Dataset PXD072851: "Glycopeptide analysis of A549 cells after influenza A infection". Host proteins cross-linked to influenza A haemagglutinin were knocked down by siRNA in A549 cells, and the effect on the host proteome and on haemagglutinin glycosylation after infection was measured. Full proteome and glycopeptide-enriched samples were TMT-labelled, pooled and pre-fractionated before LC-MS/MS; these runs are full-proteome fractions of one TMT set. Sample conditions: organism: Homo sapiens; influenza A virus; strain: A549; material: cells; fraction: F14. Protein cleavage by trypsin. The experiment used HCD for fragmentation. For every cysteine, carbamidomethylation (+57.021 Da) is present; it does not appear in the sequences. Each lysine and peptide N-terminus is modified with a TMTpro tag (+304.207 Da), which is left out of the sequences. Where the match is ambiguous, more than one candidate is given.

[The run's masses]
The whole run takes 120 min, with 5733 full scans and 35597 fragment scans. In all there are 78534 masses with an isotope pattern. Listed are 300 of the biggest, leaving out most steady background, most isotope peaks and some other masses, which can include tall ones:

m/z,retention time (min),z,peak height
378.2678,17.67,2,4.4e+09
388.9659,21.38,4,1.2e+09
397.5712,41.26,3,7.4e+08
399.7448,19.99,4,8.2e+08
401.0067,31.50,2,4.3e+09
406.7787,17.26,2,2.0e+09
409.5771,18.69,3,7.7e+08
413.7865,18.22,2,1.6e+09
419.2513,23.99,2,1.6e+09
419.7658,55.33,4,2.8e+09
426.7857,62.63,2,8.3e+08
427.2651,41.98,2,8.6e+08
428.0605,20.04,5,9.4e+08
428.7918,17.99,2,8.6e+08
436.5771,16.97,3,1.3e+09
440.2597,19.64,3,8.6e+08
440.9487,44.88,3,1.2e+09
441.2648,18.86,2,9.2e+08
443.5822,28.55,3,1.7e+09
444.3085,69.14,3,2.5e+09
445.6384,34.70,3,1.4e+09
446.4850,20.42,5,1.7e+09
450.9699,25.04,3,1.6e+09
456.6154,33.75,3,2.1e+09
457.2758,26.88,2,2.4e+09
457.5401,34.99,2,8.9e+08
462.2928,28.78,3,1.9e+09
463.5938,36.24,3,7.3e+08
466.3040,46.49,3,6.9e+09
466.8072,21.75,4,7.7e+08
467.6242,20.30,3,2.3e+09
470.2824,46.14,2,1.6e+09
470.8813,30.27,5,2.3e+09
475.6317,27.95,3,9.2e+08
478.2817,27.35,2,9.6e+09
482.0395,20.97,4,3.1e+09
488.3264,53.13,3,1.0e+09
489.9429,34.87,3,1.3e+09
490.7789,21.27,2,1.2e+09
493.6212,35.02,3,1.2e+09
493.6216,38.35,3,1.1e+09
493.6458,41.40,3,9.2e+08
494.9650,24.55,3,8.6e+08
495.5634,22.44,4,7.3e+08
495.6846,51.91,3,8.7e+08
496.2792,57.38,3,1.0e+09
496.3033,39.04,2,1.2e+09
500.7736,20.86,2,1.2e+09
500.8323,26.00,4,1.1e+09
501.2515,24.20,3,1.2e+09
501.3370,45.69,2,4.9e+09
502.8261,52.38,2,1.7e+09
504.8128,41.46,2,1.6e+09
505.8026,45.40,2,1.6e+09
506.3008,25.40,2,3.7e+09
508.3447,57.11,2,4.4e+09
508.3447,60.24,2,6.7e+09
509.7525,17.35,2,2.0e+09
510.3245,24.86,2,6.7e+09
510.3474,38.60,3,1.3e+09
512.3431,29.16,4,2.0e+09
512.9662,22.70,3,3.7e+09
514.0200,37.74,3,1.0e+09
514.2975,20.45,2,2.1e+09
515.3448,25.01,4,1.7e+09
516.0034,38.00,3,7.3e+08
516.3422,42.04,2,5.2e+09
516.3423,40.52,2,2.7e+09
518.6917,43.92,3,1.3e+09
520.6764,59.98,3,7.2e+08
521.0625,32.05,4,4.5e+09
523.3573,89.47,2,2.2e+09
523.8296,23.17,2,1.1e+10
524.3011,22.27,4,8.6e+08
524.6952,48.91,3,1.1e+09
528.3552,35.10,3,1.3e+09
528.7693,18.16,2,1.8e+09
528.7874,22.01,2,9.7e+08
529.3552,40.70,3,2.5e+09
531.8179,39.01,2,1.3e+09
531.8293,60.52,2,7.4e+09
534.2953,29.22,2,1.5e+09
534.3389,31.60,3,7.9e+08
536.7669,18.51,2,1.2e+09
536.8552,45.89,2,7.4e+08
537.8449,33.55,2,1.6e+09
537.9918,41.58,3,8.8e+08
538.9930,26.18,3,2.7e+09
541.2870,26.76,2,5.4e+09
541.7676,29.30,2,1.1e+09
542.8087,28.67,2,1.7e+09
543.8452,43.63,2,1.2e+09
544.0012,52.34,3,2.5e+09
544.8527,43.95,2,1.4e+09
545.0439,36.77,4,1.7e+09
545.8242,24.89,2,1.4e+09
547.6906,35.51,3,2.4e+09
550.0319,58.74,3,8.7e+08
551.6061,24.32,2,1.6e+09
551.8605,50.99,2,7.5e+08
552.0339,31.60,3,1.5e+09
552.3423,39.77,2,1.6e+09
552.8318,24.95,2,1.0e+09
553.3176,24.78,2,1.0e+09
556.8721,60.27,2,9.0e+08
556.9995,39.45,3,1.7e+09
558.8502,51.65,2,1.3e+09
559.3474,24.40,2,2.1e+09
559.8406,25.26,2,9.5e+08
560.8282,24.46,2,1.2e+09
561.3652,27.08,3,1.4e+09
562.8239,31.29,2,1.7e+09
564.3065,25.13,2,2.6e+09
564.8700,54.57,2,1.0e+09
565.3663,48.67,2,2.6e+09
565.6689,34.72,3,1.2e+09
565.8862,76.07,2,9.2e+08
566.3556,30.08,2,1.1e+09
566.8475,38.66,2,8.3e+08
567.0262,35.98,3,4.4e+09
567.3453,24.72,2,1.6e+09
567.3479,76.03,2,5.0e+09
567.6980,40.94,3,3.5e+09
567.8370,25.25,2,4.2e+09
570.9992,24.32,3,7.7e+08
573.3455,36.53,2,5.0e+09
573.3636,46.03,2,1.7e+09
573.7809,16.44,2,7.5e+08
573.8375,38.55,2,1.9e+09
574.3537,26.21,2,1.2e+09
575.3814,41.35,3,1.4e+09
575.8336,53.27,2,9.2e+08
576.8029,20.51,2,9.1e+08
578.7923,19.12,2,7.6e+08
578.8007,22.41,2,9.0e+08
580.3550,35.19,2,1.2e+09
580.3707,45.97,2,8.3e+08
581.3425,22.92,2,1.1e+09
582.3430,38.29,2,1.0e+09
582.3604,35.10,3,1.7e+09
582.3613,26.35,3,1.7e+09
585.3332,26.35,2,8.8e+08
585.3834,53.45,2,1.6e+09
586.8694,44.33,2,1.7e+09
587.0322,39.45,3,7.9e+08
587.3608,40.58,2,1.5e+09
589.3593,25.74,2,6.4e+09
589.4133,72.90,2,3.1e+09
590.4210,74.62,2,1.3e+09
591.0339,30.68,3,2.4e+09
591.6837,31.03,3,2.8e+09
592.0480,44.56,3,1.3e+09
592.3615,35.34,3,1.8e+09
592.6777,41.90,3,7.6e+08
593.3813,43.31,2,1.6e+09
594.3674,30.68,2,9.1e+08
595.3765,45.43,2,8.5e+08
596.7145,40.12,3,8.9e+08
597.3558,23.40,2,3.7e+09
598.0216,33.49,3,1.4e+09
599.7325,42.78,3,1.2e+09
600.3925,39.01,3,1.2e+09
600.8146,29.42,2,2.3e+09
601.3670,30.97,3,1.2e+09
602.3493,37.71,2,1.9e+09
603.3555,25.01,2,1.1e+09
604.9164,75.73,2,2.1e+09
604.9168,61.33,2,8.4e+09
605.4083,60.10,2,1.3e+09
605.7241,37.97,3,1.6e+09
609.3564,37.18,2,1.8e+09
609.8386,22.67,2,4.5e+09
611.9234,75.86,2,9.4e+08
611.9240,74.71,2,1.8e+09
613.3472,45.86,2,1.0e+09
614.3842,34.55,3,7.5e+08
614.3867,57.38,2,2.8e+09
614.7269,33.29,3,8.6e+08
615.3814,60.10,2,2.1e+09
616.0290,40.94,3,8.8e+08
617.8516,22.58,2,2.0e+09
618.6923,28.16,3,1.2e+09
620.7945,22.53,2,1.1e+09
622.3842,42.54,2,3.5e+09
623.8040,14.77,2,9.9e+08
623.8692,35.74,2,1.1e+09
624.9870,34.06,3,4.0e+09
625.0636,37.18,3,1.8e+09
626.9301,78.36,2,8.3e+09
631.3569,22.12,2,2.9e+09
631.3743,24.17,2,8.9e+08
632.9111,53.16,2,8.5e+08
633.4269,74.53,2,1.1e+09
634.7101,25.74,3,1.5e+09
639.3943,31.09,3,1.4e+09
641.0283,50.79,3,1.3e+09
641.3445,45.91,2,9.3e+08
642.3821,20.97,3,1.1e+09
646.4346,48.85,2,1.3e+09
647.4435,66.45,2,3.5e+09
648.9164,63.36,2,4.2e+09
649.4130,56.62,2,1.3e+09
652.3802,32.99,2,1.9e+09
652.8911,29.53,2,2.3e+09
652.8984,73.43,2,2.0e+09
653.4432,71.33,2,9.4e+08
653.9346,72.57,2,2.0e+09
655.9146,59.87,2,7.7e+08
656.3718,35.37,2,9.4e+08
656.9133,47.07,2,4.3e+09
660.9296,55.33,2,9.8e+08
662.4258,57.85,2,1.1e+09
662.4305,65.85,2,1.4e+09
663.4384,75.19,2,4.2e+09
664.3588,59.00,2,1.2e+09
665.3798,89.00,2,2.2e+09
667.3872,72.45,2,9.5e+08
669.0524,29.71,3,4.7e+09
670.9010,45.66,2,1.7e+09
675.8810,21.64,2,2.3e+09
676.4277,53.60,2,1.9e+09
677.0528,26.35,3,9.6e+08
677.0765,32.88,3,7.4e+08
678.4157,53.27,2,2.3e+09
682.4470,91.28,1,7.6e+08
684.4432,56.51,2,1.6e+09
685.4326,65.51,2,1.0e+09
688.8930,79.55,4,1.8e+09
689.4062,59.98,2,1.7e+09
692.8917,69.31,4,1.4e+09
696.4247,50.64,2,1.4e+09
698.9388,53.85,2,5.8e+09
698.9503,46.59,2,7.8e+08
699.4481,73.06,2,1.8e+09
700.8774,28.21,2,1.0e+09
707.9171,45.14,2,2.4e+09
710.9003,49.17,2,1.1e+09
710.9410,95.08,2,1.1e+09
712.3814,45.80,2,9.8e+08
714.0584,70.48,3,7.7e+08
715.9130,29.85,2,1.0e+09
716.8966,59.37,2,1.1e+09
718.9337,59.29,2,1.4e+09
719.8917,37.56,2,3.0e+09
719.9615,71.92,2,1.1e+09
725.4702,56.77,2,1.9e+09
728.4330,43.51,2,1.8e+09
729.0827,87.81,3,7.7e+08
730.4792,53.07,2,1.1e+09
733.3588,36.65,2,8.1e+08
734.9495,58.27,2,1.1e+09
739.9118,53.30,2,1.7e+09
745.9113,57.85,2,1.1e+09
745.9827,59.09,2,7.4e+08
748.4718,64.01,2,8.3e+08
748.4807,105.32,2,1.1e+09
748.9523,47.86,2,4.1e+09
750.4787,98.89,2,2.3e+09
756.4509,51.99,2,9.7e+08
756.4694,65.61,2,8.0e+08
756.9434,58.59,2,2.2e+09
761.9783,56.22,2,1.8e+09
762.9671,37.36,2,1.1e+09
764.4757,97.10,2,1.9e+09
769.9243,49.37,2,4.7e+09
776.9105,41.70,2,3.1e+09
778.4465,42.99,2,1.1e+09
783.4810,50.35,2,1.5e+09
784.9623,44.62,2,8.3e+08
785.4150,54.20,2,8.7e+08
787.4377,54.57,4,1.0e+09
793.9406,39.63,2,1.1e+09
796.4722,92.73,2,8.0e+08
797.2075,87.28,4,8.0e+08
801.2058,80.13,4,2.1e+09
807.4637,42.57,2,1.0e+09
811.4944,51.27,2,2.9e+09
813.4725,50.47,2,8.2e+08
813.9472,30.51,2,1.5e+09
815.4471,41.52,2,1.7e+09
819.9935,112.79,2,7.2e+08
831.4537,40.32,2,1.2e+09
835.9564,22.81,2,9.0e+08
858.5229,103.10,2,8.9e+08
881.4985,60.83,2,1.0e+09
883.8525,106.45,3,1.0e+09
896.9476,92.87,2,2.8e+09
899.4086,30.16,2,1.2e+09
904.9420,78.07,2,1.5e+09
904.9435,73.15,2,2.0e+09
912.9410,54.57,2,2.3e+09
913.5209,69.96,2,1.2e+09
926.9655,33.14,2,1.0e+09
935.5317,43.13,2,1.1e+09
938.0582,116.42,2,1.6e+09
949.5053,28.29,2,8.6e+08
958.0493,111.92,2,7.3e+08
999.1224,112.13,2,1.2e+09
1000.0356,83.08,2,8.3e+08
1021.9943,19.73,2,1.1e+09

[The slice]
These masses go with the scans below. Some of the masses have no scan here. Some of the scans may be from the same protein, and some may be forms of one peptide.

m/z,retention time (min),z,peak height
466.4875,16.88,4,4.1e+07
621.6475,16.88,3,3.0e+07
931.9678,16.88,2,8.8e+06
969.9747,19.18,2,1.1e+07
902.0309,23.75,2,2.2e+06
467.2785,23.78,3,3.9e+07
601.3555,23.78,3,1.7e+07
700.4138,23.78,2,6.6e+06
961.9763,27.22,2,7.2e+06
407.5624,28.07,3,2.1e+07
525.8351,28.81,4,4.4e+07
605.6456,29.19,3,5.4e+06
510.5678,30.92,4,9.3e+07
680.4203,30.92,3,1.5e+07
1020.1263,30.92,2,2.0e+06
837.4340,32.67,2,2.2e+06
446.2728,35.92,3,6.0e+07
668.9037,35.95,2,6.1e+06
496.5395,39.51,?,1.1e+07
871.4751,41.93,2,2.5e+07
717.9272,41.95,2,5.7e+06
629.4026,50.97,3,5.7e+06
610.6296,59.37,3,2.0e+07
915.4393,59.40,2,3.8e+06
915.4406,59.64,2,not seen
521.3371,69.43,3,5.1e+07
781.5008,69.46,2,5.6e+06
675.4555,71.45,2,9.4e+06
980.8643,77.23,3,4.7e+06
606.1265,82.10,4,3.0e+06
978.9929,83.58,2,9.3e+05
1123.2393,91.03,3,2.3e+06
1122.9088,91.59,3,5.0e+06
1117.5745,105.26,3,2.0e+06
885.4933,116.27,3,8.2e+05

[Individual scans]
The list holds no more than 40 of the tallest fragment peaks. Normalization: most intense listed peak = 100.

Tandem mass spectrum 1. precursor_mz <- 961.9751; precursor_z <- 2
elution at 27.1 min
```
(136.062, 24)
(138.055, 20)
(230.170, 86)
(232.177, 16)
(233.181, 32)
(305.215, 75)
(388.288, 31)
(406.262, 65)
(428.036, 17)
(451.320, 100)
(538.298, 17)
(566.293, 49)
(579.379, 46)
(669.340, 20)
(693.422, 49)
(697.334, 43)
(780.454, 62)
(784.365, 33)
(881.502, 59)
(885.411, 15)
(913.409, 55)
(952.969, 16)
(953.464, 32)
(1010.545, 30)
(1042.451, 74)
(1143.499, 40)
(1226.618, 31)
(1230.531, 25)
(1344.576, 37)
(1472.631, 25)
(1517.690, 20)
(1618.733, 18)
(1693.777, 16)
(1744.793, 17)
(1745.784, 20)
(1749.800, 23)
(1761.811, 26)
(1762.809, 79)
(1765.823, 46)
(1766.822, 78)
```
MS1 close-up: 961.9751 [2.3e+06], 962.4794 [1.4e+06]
Peaks accounted for: 451.320: y1, 305.215: tag ion, 1042.451: b6, 406.262: b1, 780.454: y4, 881.502: y5, 913.409: b5, 693.422: y3, 566.293: b2, 579.379: y2, 697.334: b3, 1143.499: b7, 1344.576: b9, 784.365: b4, 953.464: precursor-NH3++, 1226.618: y8, 1010.545: y6, 1230.531: b8, 1472.631: b10, 669.340: a3, 1517.690: y10, 538.298: a2, 952.969: precursor-H2O++, 885.411: a5
Candidate: TCMSEETSNQK 99%
Source protein: Vascular endothelial zinc finger 1 (VEZF1, Q14119)

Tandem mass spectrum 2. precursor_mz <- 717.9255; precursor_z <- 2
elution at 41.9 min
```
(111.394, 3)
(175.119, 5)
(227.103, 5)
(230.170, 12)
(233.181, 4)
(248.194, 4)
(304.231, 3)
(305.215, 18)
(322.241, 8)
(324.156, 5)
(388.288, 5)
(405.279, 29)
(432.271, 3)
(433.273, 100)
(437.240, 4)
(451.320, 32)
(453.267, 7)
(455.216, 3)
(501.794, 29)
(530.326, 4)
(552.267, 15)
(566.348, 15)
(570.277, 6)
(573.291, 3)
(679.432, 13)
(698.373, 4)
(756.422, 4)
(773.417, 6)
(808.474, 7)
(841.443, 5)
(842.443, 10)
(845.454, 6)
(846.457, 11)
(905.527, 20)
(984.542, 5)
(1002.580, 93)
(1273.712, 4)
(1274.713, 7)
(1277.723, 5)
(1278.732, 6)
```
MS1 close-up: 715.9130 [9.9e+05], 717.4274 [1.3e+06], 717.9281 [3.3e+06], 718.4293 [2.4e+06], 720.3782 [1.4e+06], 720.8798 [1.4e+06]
Peaks accounted for: 433.273: b1, 1002.580: y6, 451.320: y1, 501.794: y6++, 405.279: a1, 905.527: y5, 305.215: tag ion, 566.348: y2, 552.267: int PPEID, 679.432: y3, 453.267: y5++, 808.474: y4, 324.156: int PPE, 227.103: int PE, 437.240: int PPEI, 756.422: b4, 530.326: b2, 455.216: int PEID
Candidate: QPPEIDK 99%
Source protein: Protein LYRIC (MTDH, Q86UE4)

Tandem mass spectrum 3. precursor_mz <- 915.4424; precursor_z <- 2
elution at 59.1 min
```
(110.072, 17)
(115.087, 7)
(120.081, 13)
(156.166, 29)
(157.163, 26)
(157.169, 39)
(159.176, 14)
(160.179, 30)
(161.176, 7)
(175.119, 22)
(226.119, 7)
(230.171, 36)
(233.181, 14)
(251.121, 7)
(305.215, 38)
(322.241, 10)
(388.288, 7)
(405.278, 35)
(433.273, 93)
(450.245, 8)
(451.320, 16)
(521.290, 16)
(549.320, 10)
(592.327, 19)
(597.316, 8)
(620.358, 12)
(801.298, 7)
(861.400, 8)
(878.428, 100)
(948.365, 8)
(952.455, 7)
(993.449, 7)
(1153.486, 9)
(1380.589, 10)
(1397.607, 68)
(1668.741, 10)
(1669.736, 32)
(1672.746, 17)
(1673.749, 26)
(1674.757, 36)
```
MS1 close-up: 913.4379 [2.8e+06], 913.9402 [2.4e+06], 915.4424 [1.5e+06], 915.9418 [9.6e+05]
Peaks accounted for: 878.428: y7, 433.273: b1, 1397.607: y11, 305.215: tag ion, 405.278: a1, 175.119: y1, 110.072: immonium H, 120.081: immonium F, 1380.589: y11-NH3, 1153.486: y9, 450.245: y3, 861.400: y7-NH3, 597.316: y4, 993.449: y8, 952.455: b5
Candidate: QPFCDGSHFFQR 99%
Source protein: CDGSH iron-sulfur domain-containing protein 3, mitochondrial (CISD3, P0C7P0)

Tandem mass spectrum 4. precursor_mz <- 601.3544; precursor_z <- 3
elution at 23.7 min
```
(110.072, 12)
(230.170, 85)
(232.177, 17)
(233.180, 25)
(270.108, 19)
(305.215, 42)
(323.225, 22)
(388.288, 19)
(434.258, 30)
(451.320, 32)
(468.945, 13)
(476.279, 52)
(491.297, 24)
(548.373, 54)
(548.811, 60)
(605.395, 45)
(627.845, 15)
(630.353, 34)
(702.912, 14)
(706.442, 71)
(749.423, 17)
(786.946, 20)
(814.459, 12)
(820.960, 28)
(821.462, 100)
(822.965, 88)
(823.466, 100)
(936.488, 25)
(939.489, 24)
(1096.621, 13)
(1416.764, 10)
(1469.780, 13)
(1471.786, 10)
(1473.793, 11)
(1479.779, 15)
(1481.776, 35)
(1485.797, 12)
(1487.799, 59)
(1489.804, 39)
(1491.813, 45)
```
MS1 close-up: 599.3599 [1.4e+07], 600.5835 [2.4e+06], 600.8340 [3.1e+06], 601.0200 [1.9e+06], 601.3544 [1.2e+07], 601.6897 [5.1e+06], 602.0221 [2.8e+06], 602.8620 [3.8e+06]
Peaks accounted for: 821.462: y5, 706.442: y4, 548.811: b4++, 548.373: y2, 605.395: y3, 305.215: tag ion, 451.320: y1, 434.258: b1, 936.488: y6, 491.297: b3++, 627.845: b6++, 1096.621: b4
Candidate: EKDDTGPK 99%
Source protein: RNA-binding motif protein, X-linked 2 (RBMX2, Q9Y388)

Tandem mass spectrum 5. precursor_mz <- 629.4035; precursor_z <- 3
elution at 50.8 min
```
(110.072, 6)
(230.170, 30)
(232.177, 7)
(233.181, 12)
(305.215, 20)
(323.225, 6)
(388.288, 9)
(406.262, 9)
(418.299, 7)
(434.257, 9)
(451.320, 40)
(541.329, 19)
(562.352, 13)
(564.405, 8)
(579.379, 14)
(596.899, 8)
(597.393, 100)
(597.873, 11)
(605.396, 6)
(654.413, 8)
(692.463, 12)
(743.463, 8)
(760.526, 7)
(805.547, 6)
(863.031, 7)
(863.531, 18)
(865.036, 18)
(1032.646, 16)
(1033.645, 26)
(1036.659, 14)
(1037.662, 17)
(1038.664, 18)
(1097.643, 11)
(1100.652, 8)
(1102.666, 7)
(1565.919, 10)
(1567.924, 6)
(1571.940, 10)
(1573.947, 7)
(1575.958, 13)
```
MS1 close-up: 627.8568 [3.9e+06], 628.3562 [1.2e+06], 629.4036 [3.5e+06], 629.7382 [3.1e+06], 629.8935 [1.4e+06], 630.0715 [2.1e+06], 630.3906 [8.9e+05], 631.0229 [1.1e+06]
Peaks accounted for: 451.320: y1, 305.215: tag ion, 541.329: b4++, 579.379: y2, 562.352: y2-NH3, 692.463: y3, 597.873: b5++, 406.262: b1, 654.413: b6++, 805.547: y4
Candidate: TKNELLQK 99%
Source protein: Mediator of RNA polymerase II transcription subunit 9 (MED9, Q9NWA0)

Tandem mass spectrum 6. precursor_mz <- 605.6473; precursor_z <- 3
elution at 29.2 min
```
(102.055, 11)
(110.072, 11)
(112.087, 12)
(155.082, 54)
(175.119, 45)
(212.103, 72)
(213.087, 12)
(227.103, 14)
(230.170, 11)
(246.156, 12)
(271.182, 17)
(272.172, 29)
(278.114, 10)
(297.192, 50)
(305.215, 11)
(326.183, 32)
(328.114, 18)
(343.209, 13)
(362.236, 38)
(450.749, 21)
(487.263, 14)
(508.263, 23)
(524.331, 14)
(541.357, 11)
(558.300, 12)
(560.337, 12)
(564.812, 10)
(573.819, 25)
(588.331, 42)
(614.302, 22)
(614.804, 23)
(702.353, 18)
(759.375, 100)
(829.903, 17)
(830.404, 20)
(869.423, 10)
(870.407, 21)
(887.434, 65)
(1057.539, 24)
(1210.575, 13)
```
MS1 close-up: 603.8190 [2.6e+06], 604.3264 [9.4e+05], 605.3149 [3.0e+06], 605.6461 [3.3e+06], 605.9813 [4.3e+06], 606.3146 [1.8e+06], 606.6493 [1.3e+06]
Peaks accounted for: 175.119: y1, 588.331: b3, 362.236: b1, 272.172: y2, 508.263: y8++, 614.804: y10++ iso1, 614.302: y10++, 450.749: y7++, 328.114: int PDD, 271.182: y4++, 524.331: y4-NH3, 1210.575: y10-NH3, 112.087: immonium R-NH3, 560.337: a3, 102.055: immonium E, 541.357: y4, 305.215: tag ion
Candidate: GPEPDDETELRPR 99%
Source protein: Eukaryotic translation initiation factor 2-alpha kinase 3 (EIF2AK3, Q9NZJ5)

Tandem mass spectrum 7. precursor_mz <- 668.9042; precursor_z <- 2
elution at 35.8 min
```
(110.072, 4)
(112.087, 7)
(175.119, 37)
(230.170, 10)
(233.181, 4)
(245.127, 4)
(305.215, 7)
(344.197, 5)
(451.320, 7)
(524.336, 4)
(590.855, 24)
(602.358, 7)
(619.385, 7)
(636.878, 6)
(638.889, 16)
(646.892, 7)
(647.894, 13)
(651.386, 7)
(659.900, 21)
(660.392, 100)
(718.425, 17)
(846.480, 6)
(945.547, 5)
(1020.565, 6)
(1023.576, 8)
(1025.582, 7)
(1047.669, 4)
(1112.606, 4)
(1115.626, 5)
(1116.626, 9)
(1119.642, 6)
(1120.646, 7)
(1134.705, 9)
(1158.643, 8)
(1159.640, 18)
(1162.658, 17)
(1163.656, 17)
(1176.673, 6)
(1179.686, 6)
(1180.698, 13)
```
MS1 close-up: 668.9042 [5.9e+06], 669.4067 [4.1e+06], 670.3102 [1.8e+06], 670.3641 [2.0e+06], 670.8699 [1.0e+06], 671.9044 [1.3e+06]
Peaks accounted for: 660.392: precursor-NH3++, 175.119: y1, 659.900: precursor-H2O++, 718.425: y6, 112.087: immonium R-NH3, 602.358: b3-NH3, 305.215: tag ion, 619.385: b3, 846.480: b5-NH3, 945.547: b6-NH3, 344.197: int PFV, 245.127: y2-NH3
Candidate: GTRPFVISR 90%
Source protein: Lysosomal alpha-glucosidase (GAA, P10253)

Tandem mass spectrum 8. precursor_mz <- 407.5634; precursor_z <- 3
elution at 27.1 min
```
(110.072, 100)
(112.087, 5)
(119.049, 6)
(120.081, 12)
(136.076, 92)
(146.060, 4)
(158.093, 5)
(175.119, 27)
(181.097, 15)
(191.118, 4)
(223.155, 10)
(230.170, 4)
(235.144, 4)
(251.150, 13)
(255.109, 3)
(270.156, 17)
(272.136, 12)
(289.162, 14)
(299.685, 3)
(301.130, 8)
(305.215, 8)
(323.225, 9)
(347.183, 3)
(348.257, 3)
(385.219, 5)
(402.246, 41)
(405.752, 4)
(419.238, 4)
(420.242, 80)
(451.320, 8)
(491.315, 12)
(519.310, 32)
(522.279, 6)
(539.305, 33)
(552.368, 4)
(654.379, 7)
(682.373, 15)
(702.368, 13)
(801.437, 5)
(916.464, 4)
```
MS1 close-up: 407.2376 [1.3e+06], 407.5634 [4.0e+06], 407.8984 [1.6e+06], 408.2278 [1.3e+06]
Peaks accounted for: 110.072: immonium H, 136.076: immonium Y, 420.242: b1, 402.246: y3, 539.305: y4, 519.310: b2, 175.119: y1, 270.156: y4++, 682.373: b3, 289.162: y2, 702.368: y5, 251.150: int HL, 491.315: a2, 272.136: y2-NH3, 223.155: int HL-CO, 301.130: int YH, 305.215: tag ion, 654.379: a3, 522.279: y4-NH3, 158.093: y1-NH3, 112.087: immonium R-NH3, 801.437: y6, 385.219: y3-NH3
Candidate: DVYHLNR 99%
Source protein: Vascular endothelial zinc finger 1 (VEZF1, Q14119) (or a close relative)

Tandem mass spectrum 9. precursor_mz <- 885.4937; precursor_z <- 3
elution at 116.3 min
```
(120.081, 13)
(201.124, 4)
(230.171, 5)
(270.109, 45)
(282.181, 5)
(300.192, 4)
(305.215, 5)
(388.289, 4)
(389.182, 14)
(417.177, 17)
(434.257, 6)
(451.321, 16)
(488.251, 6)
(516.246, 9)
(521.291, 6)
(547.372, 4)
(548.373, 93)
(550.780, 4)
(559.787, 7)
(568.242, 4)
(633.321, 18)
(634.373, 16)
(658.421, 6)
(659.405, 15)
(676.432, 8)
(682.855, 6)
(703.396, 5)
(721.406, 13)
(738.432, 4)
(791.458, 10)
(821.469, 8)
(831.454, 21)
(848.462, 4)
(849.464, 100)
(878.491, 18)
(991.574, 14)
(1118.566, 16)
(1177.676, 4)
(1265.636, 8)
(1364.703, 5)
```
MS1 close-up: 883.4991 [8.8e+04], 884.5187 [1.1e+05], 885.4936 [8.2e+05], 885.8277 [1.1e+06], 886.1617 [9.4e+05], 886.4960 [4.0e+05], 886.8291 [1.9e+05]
Peaks accounted for: 849.464: b5, 548.373: y2, 270.109: int PGD, 831.454: b5-H2O, 878.491: y5, 417.177: int PGDF, 1118.566: b8, 634.373: b3, 451.321: y1, 659.405: y3-NH3, 991.574: y6, 721.406: b4, 120.081: immonium F, 791.458: y4, 516.246: int PGDFV, 821.469: a5, 1265.636: b9, 676.432: y3, 658.421: y3-H2O, 434.257: b1, 521.291: b2, 282.181: int VLS-H2O, 1364.703: b10, 305.215: tag ion, 703.396: b4-H2O, 201.124: int SL, 300.192: int VLS, 1177.676: y8
Candidate: ESLSQPGDFVLSVLSDQPK 99%
Source protein: Tyrosine-protein phosphatase non-receptor type 6 (PTPN6, P29350)

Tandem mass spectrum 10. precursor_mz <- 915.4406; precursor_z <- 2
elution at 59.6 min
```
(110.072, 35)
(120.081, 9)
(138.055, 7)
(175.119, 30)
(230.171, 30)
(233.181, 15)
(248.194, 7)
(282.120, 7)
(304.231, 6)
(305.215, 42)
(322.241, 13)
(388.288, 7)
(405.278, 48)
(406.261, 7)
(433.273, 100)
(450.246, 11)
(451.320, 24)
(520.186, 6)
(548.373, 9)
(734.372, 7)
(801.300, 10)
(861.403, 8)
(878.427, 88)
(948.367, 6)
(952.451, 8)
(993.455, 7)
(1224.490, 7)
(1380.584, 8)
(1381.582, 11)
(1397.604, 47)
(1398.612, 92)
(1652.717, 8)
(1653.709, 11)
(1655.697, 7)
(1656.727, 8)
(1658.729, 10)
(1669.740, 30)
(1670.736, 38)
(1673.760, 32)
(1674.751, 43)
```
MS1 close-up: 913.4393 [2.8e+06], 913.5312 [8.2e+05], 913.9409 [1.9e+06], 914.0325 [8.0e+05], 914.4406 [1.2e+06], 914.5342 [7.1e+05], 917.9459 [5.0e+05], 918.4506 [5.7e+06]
The same precursor as scan 3. The peaks in common include that scan's b1, b5, y1, y3, y7, y8 and y11.
Peaks accounted for: 433.273: b1, 878.427: y7, 405.278: a1, 1397.604: y11, 305.215: tag ion, 110.072: immonium H, 175.119: y1, 450.246: y3, 1381.582: y11-NH3 iso1, 120.081: immonium F, 1380.584: y11-NH3, 861.403: y7-NH3, 952.451: b5, 734.372: y5, 282.120: int GSH, 993.455: y8, 520.186: int PFCD
Candidate: QPFCDGSHFFQR 99%
Source protein: CDGSH iron-sulfur domain-containing protein 3, mitochondrial (CISD3, P0C7P0)

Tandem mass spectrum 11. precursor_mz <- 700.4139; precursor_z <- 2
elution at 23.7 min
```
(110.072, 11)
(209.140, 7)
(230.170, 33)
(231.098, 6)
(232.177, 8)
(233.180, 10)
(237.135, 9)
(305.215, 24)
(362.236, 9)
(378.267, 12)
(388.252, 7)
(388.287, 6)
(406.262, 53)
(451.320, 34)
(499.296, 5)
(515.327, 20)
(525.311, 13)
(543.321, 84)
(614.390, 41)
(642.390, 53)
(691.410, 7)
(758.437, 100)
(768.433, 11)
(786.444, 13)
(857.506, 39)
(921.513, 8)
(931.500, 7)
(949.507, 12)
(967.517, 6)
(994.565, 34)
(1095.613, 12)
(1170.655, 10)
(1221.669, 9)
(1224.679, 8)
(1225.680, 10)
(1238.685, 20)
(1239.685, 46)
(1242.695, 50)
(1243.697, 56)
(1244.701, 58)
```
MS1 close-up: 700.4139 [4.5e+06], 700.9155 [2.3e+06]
Peaks accounted for: 758.437: y4, 543.321: b2, 642.390: b3, 406.262: b1, 857.506: y5, 994.565: y6, 451.320: y1, 305.215: tag ion, 515.327: a2, 786.444: b5, 525.311: b2-H2O, 949.507: b6, 378.267: a1, 110.072: immonium H, 768.433: b5-H2O, 237.135: int HV, 921.513: a6, 931.500: b6-H2O, 209.140: int HV-CO, 691.410: precursor-H2O++
Candidate: THVGSYK 99%
Source protein: G-rich sequence factor 1 (GRSF1, Q12849)

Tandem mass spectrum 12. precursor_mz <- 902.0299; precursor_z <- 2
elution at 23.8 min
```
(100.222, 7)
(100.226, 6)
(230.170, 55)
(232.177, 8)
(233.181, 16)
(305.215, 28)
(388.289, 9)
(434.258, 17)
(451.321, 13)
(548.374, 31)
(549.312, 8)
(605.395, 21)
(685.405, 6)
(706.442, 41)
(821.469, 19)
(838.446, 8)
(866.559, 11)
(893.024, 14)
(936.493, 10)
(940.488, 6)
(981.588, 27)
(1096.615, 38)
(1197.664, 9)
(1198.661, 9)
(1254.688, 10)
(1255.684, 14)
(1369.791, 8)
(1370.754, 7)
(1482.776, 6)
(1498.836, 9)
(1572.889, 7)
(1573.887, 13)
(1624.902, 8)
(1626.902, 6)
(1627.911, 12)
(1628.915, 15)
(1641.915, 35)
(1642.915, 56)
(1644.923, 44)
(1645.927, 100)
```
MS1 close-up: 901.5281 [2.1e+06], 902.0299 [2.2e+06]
Peaks accounted for: 706.442: y4, 1096.615: b4, 548.374: y2, 305.215: tag ion, 981.588: b3, 605.395: y3, 821.469: y5, 434.258: b1, 1255.684: b6 iso1, 893.024: precursor-NH3++, 451.321: y1, 866.559: b2, 936.493: y6, 1254.688: b6, 1198.661: b5 iso1, 1197.664: b5
Candidate: EKDDTGPK with an M+1 precursor 99%
Source protein: RNA-binding motif protein, X-linked 2 (RBMX2, Q9Y388)

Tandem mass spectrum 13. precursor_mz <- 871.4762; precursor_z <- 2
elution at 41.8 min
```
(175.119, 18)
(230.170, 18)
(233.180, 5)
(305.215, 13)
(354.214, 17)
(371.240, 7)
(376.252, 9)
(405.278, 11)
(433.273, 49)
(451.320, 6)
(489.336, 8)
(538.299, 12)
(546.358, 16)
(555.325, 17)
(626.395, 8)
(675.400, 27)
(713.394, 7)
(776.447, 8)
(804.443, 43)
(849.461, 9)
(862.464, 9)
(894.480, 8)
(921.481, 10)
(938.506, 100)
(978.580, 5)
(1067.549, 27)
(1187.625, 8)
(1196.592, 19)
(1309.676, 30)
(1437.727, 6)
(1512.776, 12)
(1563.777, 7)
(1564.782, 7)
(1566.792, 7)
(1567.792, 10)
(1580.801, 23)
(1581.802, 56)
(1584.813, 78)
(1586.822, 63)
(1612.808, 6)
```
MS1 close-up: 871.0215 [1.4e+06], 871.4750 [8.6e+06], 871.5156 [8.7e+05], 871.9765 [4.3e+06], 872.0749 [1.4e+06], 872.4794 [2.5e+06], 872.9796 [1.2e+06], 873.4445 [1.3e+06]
Peaks accounted for: 938.506: y10, 433.273: b1, 804.443: b4, 1309.676: y13, 675.400: b3, 1067.549: y11, 1196.592: y12, 175.119: y1, 354.214: y3-NH3, 555.325: y5, 546.358: b2, 305.215: tag ion, 538.299: y5-NH3, 405.278: a1, 921.481: y10-NH3, 862.464: precursor-H2O++, 776.447: a4, 1187.625: b9, 371.240: y3, 713.394: y7
Candidate: QLEEPGAGTPSPVR 99%
Source protein: 28S rRNA (cytosine-C(5))-methyltransferase (NSUN5, Q96P11) (or a close relative)

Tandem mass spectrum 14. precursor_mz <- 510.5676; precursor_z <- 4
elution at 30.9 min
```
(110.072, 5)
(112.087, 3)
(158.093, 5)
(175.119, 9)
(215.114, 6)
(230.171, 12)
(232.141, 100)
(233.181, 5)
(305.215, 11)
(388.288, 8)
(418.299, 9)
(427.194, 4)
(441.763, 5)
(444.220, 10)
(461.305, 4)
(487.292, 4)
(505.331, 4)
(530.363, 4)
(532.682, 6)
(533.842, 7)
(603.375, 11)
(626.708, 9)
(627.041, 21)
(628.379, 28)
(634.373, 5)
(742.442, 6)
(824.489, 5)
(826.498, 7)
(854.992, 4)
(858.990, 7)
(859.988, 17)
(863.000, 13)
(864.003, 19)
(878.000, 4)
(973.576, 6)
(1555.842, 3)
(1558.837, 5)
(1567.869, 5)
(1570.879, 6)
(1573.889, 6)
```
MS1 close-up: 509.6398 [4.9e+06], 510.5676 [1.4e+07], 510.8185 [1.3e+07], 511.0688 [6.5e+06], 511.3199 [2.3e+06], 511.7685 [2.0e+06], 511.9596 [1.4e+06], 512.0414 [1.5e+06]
Peaks accounted for: 232.141: y2, 305.215: tag ion, 603.375: b8+++, 444.220: y4, 418.299: b1, 175.119: y1, 533.842: b4++, 973.576: y6, 532.682: b6+++, 742.442: int PKPN(deam), 215.114: y2-NH3, 634.373: b3, 158.093: y1-NH3, 505.331: b2, 427.194: y4-NH3, 487.292: y6++, 530.363: int KP, 112.087: immonium R-NH3
Candidate: LSEKPKPN(deam)GR 99%
Source protein: Protein LYRIC (MTDH, Q86UE4)

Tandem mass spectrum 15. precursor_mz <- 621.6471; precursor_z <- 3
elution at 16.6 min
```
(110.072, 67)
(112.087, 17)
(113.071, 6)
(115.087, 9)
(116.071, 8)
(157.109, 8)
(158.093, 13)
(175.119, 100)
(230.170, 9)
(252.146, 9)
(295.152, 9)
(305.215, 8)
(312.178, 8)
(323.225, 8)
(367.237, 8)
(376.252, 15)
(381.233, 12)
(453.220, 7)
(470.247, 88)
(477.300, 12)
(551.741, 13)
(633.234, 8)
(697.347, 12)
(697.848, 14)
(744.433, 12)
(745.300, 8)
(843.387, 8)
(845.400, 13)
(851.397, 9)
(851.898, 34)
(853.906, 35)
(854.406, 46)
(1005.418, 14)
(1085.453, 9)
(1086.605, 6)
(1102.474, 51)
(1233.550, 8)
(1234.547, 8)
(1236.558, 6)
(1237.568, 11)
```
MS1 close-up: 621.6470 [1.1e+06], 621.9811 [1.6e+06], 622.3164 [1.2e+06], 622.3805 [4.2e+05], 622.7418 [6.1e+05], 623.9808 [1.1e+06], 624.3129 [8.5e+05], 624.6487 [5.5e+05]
Peaks accounted for: 175.119: y1, 470.247: y4, 110.072: immonium H, 1102.474: y9, 112.087: immonium R-NH3, 376.252: b1, 1005.418: y8, 697.848: b9++ iso1, 158.093: y1-NH3, 551.741: y9++, 744.433: b4-NH3, 381.233: b4++, 697.347: b9++, 477.300: b2, 1085.453: y9-NH3, 295.152: y2-NH3, 633.234: int PPYCD, 305.215: tag ion, 157.109: y1-H2O, 312.178: y2, 745.300: y6, 453.220: y4-NH3
Candidate: ATQRPPYCDGTHR 99%
Source protein: CDGSH iron-sulfur domain-containing protein 3, mitochondrial (CISD3, P0C7P0)

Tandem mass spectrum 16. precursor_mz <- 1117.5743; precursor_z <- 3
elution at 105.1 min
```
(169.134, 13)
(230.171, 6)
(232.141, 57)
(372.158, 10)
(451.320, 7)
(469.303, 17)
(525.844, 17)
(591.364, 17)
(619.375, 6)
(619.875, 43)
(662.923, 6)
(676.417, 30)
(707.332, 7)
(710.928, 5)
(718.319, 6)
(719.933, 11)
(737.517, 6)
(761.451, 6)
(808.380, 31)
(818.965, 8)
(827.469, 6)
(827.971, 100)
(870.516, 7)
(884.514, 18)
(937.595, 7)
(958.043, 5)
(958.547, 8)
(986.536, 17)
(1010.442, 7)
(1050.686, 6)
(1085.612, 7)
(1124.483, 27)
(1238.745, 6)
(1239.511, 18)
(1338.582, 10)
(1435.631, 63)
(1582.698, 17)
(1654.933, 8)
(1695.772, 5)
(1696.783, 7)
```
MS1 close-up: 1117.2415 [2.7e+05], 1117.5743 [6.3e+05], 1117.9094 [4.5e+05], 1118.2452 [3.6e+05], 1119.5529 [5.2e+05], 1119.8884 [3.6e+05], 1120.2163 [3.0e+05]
Peaks accounted for: 827.971: b10++, 1435.631: y14, 232.141: y2, 619.875: b6++, 808.380: y8, 676.417: b7++, 1124.483: y11, 1239.511: y12, 884.514: b11++, 591.364: b5++, 525.844: b4++, 469.303: b3++, 1582.698: y15, 719.933: b8++, 1338.582: y13, 818.965: b10-H2O++, 958.547: b12++ iso1, 1654.933: b10, 937.595: b3, 707.332: y7, 1696.783: y16 iso1, 1010.442: y10, 737.517: b1, 761.451: b9-H2O++, 718.319: y14++, 1238.745: b6, 1050.686: b4, 958.043: b12++, 1695.772: y16, 710.928: b8-H2O++
Candidate: KAELMGISTDIFPVDNSDTSSSVDGR with an M+1 precursor 99%
Source protein: PHD finger protein 14 (PHF14, O94880)

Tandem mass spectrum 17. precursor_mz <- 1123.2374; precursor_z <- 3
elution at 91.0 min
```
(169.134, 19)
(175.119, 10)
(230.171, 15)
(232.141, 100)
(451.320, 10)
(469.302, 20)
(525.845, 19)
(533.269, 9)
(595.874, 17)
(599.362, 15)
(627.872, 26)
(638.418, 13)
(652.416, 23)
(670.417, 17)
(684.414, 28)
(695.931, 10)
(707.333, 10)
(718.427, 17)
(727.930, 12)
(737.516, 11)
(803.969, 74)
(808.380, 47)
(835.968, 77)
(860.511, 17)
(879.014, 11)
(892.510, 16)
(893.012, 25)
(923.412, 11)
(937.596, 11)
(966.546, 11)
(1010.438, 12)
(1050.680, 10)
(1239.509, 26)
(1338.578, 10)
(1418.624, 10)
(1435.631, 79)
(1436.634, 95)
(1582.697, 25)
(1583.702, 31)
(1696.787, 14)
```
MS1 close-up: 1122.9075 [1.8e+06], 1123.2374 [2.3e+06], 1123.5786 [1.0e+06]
Peaks accounted for: 232.141: y2, 1436.634: y14 iso1, 1435.631: y14, 835.968: b10++, 808.380: y8, 1583.702: y15 iso1, 684.414: b7++, 1239.509: y12, 627.872: b6++, 893.012: b11++ iso1, 1582.697: y15, 469.302: b3++, 525.845: b4++, 892.510: b11++, 599.362: b5++, 727.930: b8++, 1010.438: y10, 937.596: b3, 923.412: y9, 737.516: b1, 707.333: y7, 1338.578: y13, 1050.680: b4, 175.119: y1, 533.269: y5
Candidate: KAELM(ox)GISTDIFPVDNSDTSSSVDGR with an M+2 precursor 99%
Source protein: PHD finger protein 14 (PHF14, O94880)

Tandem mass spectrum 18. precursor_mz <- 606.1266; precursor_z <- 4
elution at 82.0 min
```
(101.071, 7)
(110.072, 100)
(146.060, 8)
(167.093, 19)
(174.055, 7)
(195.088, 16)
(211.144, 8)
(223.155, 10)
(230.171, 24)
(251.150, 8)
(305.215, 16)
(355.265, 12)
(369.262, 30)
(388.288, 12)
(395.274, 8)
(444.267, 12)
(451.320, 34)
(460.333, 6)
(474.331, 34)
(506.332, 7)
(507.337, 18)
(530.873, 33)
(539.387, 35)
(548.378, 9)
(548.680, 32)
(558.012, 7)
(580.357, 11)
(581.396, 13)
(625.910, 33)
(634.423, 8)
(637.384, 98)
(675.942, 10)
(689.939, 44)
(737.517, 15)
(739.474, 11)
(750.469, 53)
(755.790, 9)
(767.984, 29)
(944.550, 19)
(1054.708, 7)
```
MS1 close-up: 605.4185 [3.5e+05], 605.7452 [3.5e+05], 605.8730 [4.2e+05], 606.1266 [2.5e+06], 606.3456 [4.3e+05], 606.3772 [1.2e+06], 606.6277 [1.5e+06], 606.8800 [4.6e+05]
Peaks accounted for: 110.072: immonium H, 637.384: y3, 750.469: y4, 689.939: b6++, 474.331: b3++, 451.320: y1, 530.873: b4++, 625.910: b5++, 369.262: b1++, 767.984: b8++, 944.550: y6, 167.093: int GH-CO, 195.088: int GH, 305.215: tag ion, 737.517: b1, 444.267: y5++, 739.474: b7++, 580.357: y2, 223.155: int HL-CO, 251.150: int HL, 211.144: int PL, 101.071: immonium Q, 558.012: b9+++
Candidate: KPLLW(kyn)QVGHLGEK 90%
Source protein: Fatty acid 2-hydroxylase (FA2H, Q7L5A8)

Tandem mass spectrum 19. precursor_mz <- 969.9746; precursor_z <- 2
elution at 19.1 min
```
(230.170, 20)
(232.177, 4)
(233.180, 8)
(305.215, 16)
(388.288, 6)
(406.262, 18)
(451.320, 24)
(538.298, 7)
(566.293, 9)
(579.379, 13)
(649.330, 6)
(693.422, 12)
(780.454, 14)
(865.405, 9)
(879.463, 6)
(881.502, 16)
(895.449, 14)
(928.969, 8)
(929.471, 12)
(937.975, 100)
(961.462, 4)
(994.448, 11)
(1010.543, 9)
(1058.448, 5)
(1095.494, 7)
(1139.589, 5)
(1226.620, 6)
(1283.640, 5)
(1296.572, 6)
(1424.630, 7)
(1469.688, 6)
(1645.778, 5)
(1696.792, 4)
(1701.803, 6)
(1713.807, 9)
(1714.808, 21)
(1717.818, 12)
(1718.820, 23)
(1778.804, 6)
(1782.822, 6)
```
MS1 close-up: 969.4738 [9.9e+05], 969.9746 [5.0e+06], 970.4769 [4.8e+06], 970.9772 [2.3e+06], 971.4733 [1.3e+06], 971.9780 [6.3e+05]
Against scan 1, this peptide measures about 16.00 Da heavier. Recurring here: that scan's b2, y1, y2, y3, y4, y5, y6 and y8. Shifted by that mass: scan 1's b6 to 1058.448.
Peaks accounted for: 937.975: precursor-CH4SO++, 451.320: y1, 406.262: b1, 881.502: y5, 305.215: tag ion, 780.454: y4, 579.379: y2, 693.422: y3, 994.448: b6-CH4SO, 1010.543: y6, 865.405: b5-CH4SO, 566.293: b2, 538.298: a2, 1095.494: b7-CH4SO, 1424.630: b10-CH4SO, 1296.572: b9-CH4SO, 1226.620: y8, 1469.688: y10-CH4SO, 649.330: b3-CH4SO, 1139.589: y7, 1058.448: b6, 961.462: precursor-NH3++
Candidate: TCM(ox)SEETSNQK 99%
Source protein: Vascular endothelial zinc finger 1 (VEZF1, Q14119)

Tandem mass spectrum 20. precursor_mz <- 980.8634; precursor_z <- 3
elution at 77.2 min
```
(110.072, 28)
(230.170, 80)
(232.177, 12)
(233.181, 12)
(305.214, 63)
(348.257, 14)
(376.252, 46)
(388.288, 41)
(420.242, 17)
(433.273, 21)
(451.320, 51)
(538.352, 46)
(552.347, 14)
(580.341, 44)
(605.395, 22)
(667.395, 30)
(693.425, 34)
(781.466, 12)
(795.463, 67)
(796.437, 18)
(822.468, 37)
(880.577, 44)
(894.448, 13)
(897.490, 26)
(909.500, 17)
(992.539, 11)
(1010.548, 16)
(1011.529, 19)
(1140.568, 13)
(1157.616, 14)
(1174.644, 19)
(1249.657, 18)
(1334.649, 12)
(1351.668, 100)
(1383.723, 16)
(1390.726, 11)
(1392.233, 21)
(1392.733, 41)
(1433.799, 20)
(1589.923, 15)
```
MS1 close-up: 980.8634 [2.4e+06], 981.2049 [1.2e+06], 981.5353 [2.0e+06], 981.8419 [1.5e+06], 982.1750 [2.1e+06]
Peaks accounted for: 1351.668: y9, 795.463: b9++, 305.214: tag ion, 451.320: y1, 376.252: b1, 538.352: y2, 580.341: b3, 822.468: b5, 693.425: b4, 667.395: y3, 897.490: y5, 433.273: b2, 1011.529: y6, 796.437: y4, 909.500: b6, 1010.548: b7, 1589.923: b9, 348.257: a1, 552.347: a3, 1157.616: b8, 1140.568: y7, 1334.649: y9-NH3, 992.539: b7-H2O
Candidate: AGFIESTFKPNENTEESK 99%
Source protein: Eukaryotic translation initiation factor 2-alpha kinase 3 (EIF2AK3, Q9NZJ5)

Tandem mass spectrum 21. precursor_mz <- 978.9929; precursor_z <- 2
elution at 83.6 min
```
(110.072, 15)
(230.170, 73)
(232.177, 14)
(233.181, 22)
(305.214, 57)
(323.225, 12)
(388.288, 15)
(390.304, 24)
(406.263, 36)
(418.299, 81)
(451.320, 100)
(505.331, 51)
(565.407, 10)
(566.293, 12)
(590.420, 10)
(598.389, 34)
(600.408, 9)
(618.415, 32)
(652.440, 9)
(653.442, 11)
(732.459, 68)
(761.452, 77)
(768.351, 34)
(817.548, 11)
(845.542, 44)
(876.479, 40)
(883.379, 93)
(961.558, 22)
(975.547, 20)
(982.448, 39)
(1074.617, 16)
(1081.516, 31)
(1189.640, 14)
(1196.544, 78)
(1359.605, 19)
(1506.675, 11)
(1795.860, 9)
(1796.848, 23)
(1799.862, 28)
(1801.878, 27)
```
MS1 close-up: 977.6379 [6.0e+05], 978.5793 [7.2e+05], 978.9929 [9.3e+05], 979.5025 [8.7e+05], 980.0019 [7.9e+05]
Peaks accounted for: 451.320: y1, 883.379: b5, 1196.544: b8, 761.452: y3, 305.214: tag ion, 876.479: y4, 982.448: b6, 406.263: b1, 768.351: b4, 598.389: y2, 1081.516: b7, 975.547: y5, 1359.605: b9, 1074.617: y6, 1189.640: y7, 566.293: b2, 1506.675: b10
Candidate: TCSDDVVDYFK 90%
Source protein: 28S rRNA (cytosine-C(5))-methyltransferase (NSUN5, Q96P11)

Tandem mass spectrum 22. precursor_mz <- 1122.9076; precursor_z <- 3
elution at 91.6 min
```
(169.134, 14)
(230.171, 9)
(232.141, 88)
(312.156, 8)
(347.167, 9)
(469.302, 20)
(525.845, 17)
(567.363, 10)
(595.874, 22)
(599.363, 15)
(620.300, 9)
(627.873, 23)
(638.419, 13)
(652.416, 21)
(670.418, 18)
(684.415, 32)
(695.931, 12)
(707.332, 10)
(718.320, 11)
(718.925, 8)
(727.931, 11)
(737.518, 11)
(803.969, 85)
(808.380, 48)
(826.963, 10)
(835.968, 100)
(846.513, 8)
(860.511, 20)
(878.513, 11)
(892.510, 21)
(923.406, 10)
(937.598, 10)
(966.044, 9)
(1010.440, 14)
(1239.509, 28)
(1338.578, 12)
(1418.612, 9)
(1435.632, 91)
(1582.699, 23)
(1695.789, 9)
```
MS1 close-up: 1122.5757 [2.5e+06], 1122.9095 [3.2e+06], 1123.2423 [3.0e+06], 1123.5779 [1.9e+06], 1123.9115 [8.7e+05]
Peaks accounted for: 835.968: b10++, 1435.632: y14, 232.141: y2, 808.380: y8, 684.415: b7++, 1239.509: y12, 1582.699: y15, 627.873: b6++, 892.510: b11++, 469.302: b3++, 525.845: b4++, 599.363: b5++, 1010.440: y10, 1338.578: y13, 718.320: y14++, 727.931: b8++, 737.518: b1, 937.598: b3, 826.963: b10-H2O++, 707.332: y7, 923.406: y9, 966.044: b12++, 1418.612: y14-NH3, 1695.789: y16, 620.300: y6, 347.167: y3, 312.156: int PVD, 718.925: b8-H2O++
Candidate: KAELM(ox)GISTDIFPVDNSDTSSSVDGR with an M+1 precursor 99%
Source protein: PHD finger protein 14 (PHF14, O94880)

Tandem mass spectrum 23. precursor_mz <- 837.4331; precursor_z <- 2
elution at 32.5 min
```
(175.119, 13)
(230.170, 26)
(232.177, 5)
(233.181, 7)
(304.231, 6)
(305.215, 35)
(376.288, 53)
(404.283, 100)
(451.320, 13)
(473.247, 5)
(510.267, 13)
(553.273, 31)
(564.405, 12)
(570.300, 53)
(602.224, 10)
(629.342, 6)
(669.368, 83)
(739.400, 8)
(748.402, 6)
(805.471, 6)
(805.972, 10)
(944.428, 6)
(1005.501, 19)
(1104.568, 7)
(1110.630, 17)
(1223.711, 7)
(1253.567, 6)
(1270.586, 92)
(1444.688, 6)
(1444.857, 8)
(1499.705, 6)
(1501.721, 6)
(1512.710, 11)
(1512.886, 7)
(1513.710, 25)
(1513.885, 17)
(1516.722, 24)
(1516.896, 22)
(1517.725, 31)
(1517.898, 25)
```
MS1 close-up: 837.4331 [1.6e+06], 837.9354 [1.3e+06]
Peaks accounted for: 404.283: b1, 1270.586: y11, 669.368: y6, 570.300: y5, 376.288: a1, 305.215: tag ion, 553.273: y5-NH3, 1005.501: b6, 175.119: y1, 602.224: int PTQCD, 1104.568: b7, 944.428: y8, 1253.567: y11-NH3, 473.247: y4
Candidate: VPTQCDVPPNSR 99%
Source protein: Lysosomal alpha-glucosidase (GAA, P10253)

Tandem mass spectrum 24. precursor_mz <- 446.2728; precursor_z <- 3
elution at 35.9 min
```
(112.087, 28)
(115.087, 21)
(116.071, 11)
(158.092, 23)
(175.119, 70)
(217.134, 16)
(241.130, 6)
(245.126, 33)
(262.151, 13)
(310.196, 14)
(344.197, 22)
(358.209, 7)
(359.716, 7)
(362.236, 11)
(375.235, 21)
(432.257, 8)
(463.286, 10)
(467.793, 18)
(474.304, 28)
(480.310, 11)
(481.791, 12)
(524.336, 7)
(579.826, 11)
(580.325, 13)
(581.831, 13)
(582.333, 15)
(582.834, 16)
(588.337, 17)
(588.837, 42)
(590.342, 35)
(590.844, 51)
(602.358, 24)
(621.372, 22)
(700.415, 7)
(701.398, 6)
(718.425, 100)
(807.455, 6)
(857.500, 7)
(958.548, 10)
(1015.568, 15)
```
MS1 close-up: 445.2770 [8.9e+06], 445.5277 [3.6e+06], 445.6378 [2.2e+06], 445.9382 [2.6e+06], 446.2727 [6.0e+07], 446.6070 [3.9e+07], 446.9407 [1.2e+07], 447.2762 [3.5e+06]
Peaks accounted for: 718.425: y6, 175.119: y1, 245.126: y2-NH3, 474.304: y4, 112.087: immonium R-NH3, 602.358: b3-NH3, 158.092: y1-NH3, 621.372: y5, 344.197: int PFV, 375.235: y3, 310.196: b3++, 262.151: y2, 481.791: b6++, 362.236: b1, 463.286: b2, 958.548: y8-NH3, 432.257: b5++, 359.716: y6++, 857.500: y7-NH3, 358.209: y3-NH3, 700.415: y6-H2O, 701.398: y6-NH3
Candidate: GTRPFVISR 99%
Source protein: Lysosomal alpha-glucosidase (GAA, P10253)

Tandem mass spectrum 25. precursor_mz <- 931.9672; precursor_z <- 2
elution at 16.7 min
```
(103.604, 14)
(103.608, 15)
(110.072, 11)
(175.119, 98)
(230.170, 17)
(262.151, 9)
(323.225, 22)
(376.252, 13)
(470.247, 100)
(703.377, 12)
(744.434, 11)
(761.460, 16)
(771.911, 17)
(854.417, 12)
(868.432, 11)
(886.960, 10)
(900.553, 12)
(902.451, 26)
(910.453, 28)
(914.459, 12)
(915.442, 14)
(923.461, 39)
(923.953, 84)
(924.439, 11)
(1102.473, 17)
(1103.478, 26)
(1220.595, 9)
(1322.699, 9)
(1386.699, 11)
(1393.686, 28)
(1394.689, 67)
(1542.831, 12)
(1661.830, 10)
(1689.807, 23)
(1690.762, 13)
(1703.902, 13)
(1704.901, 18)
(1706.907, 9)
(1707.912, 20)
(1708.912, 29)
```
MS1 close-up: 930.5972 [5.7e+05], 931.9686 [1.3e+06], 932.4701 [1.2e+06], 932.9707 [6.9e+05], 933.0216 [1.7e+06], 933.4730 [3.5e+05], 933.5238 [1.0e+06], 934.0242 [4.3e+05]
Same neutral mass as scan 15, at another charge and at about the same time. Recurring here: scan 15's b1, y1, y4 and y9.
Peaks accounted for: 470.247: y4, 175.119: y1, 923.461: precursor-NH3++, 1393.686: b9, 1102.473: y9, 761.460: b4, 376.252: b1, 110.072: immonium H, 744.434: b4-NH3
Candidate: ATQRPPYCDGTHR 90%
Source protein: CDGSH iron-sulfur domain-containing protein 3, mitochondrial (CISD3, P0C7P0)

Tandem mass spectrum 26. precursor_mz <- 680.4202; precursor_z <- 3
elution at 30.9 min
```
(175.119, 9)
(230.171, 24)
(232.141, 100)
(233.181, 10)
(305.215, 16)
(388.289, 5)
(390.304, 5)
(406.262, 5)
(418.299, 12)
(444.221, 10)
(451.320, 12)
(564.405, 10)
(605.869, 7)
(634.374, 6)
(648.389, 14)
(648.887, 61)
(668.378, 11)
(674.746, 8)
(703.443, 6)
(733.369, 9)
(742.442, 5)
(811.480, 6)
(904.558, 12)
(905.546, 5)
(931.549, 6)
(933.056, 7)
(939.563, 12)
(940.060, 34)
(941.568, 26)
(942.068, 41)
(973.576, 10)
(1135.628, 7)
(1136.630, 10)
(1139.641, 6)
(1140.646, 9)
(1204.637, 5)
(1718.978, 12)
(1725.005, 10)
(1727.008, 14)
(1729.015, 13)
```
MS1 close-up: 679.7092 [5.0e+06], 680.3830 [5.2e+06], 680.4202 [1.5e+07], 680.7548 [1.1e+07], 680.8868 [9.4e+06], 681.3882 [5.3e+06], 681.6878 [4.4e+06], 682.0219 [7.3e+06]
Same neutral mass as scan 14, in a different charge state and at about the same time. Shared peaks include that scan's b1, b3, y1, y2, y4 and y6.
Peaks accounted for: 232.141: y2, 305.215: tag ion, 418.299: b1, 904.558: b8++, 444.221: y4, 973.576: y6, 175.119: y1, 674.746: precursor-NH3+++, 811.480: y9++, 634.374: b3, 703.443: y7++, 742.442: int PKPN(deam), 390.304: a1
Candidate: LSEKPKPN(deam)GR 99%
Source protein: Protein LYRIC (MTDH, Q86UE4)

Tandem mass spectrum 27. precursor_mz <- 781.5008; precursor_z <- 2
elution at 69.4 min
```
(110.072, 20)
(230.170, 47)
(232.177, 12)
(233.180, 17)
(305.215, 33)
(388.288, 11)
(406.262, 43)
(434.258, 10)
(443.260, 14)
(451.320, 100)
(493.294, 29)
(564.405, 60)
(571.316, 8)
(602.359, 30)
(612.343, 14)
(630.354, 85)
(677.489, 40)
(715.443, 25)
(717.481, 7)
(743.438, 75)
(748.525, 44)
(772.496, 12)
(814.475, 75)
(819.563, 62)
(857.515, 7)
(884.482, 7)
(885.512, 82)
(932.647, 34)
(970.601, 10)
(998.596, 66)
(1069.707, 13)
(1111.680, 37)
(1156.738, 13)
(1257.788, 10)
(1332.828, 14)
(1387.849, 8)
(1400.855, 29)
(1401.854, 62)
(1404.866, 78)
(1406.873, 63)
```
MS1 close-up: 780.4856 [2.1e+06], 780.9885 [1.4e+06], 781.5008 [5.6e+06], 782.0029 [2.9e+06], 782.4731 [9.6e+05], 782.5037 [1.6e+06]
Peaks accounted for: 451.320: y1, 630.354: b3, 885.512: b6, 743.438: b4, 814.475: b5, 998.596: b7, 819.563: y5, 564.405: y2, 748.525: y4, 406.262: b1, 677.489: y3, 1111.680: b8, 932.647: y6, 305.215: tag ion, 602.359: a3, 493.294: b2, 715.443: a4, 110.072: immonium H, 612.343: b3-H2O, 443.260: b6++, 1156.738: y8, 1069.707: y7, 772.496: precursor-H2O++, 970.601: a7, 434.258: b6-H2O++, 857.515: a6
Candidate: TSHLAALLK 99%
Source protein: 28S rRNA (cytosine-C(5))-methyltransferase (NSUN5, Q96P11) (or a close relative)

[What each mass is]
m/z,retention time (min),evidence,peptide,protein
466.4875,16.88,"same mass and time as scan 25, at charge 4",ATQRPPYCDGTHR,CISD3
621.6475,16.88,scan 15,ATQRPPYCDGTHR,CISD3
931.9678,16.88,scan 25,ATQRPPYCDGTHR,CISD3
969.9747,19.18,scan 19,TCM(ox)SEETSNQK,VEZF1
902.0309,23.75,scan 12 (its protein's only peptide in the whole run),EKDDTGPK with an M+1 precursor,RBMX2 (rests on one peptide)
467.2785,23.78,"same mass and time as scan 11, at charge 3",THVGSYK,GRSF1
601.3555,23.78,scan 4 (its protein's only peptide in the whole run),EKDDTGPK,RBMX2 (rests on one peptide)
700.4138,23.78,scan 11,THVGSYK,GRSF1
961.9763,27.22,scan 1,TCMSEETSNQK,VEZF1
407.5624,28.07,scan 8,DVYHLNR,VEZF1 (or a close relative)
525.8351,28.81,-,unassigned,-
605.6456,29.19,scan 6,GPEPDDETELRPR,EIF2AK3
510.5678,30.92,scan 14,LSEKPKPN(deam)GR,MTDH
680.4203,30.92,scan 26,LSEKPKPN(deam)GR,MTDH
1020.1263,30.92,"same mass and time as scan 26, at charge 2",LSEKPKPN(deam)GR,MTDH
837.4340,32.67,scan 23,VPTQCDVPPNSR,GAA
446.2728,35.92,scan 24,GTRPFVISR,GAA
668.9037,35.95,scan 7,GTRPFVISR,GAA
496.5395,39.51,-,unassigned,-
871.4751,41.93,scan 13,QLEEPGAGTPSPVR,NSUN5 (or a close relative)
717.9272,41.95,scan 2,QPPEIDK,MTDH
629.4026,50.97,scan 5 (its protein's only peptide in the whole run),TKNELLQK,MED9 (rests on one peptide)
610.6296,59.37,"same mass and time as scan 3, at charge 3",QPFCDGSHFFQR,CISD3
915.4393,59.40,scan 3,QPFCDGSHFFQR,CISD3
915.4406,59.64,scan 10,QPFCDGSHFFQR,CISD3
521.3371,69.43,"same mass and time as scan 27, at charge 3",TSHLAALLK,NSUN5 (or a close relative)
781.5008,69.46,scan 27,TSHLAALLK,NSUN5 (or a close relative)
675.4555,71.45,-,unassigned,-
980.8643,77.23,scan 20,AGFIESTFKPNENTEESK,EIF2AK3
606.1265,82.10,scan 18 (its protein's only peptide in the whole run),KPLLW(kyn)QVGHLGEK,FA2H (rests on one peptide)
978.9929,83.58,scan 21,TCSDDVVDYFK,NSUN5
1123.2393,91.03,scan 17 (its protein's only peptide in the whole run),KAELM(ox)GISTDIFPVDNSDTSSSVDGR with an M+2 precursor,PHF14 (rests on one peptide)
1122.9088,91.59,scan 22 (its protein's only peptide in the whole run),KAELM(ox)GISTDIFPVDNSDTSSSVDGR with an M+1 precursor,PHF14 (rests on one peptide)
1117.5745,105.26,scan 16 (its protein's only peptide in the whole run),KAELMGISTDIFPVDNSDTSSSVDGR with an M+1 precursor,PHF14 (rests on one peptide)
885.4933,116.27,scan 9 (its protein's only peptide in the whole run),ESLSQPGDFVLSVLSDQPK,PTPN6 (rests on one peptide)

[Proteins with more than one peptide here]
- Scans 1, 8 and 19: 2 peptides of Vascular endothelial zinc finger 1 (VEZF1, Q14119). These scans cover residues 185-191 and 326-336 of its 521 residues. 1 of the peptides could also come from a close relative.
- Scans 2, 14 and 26: 2 peptides of Protein LYRIC (MTDH, Q86UE4). These scans cover residues 122-131 and 151-157 of its 582 residues.
- Scans 3, 10, 15 and 25: 2 peptides of CDGSH iron-sulfur domain-containing protein 3, mitochondrial (CISD3, P0C7P0). These scans cover residues 68-79 and 102-114 of its 127 residues.
- Scans 6 and 20: 2 peptides of Eukaryotic translation initiation factor 2-alpha kinase 3 (EIF2AK3, Q9NZJ5). These scans cover residues 89-101 and 276-293 of its 1116 residues.
- Scans 7, 23 and 24: 2 peptides of Lysosomal alpha-glucosidase (GAA, P10253). These scans cover residues 78-89 and 592-600 of its 952 residues.
- Scans 13, 21 and 27: 3 peptides of 28S rRNA (cytosine-C(5))-methyltransferase (NSUN5, Q96P11). These scans cover residues 145-155, 241-249 and 317-330 of its 429 residues. 2 of the peptides could also come from a close relative.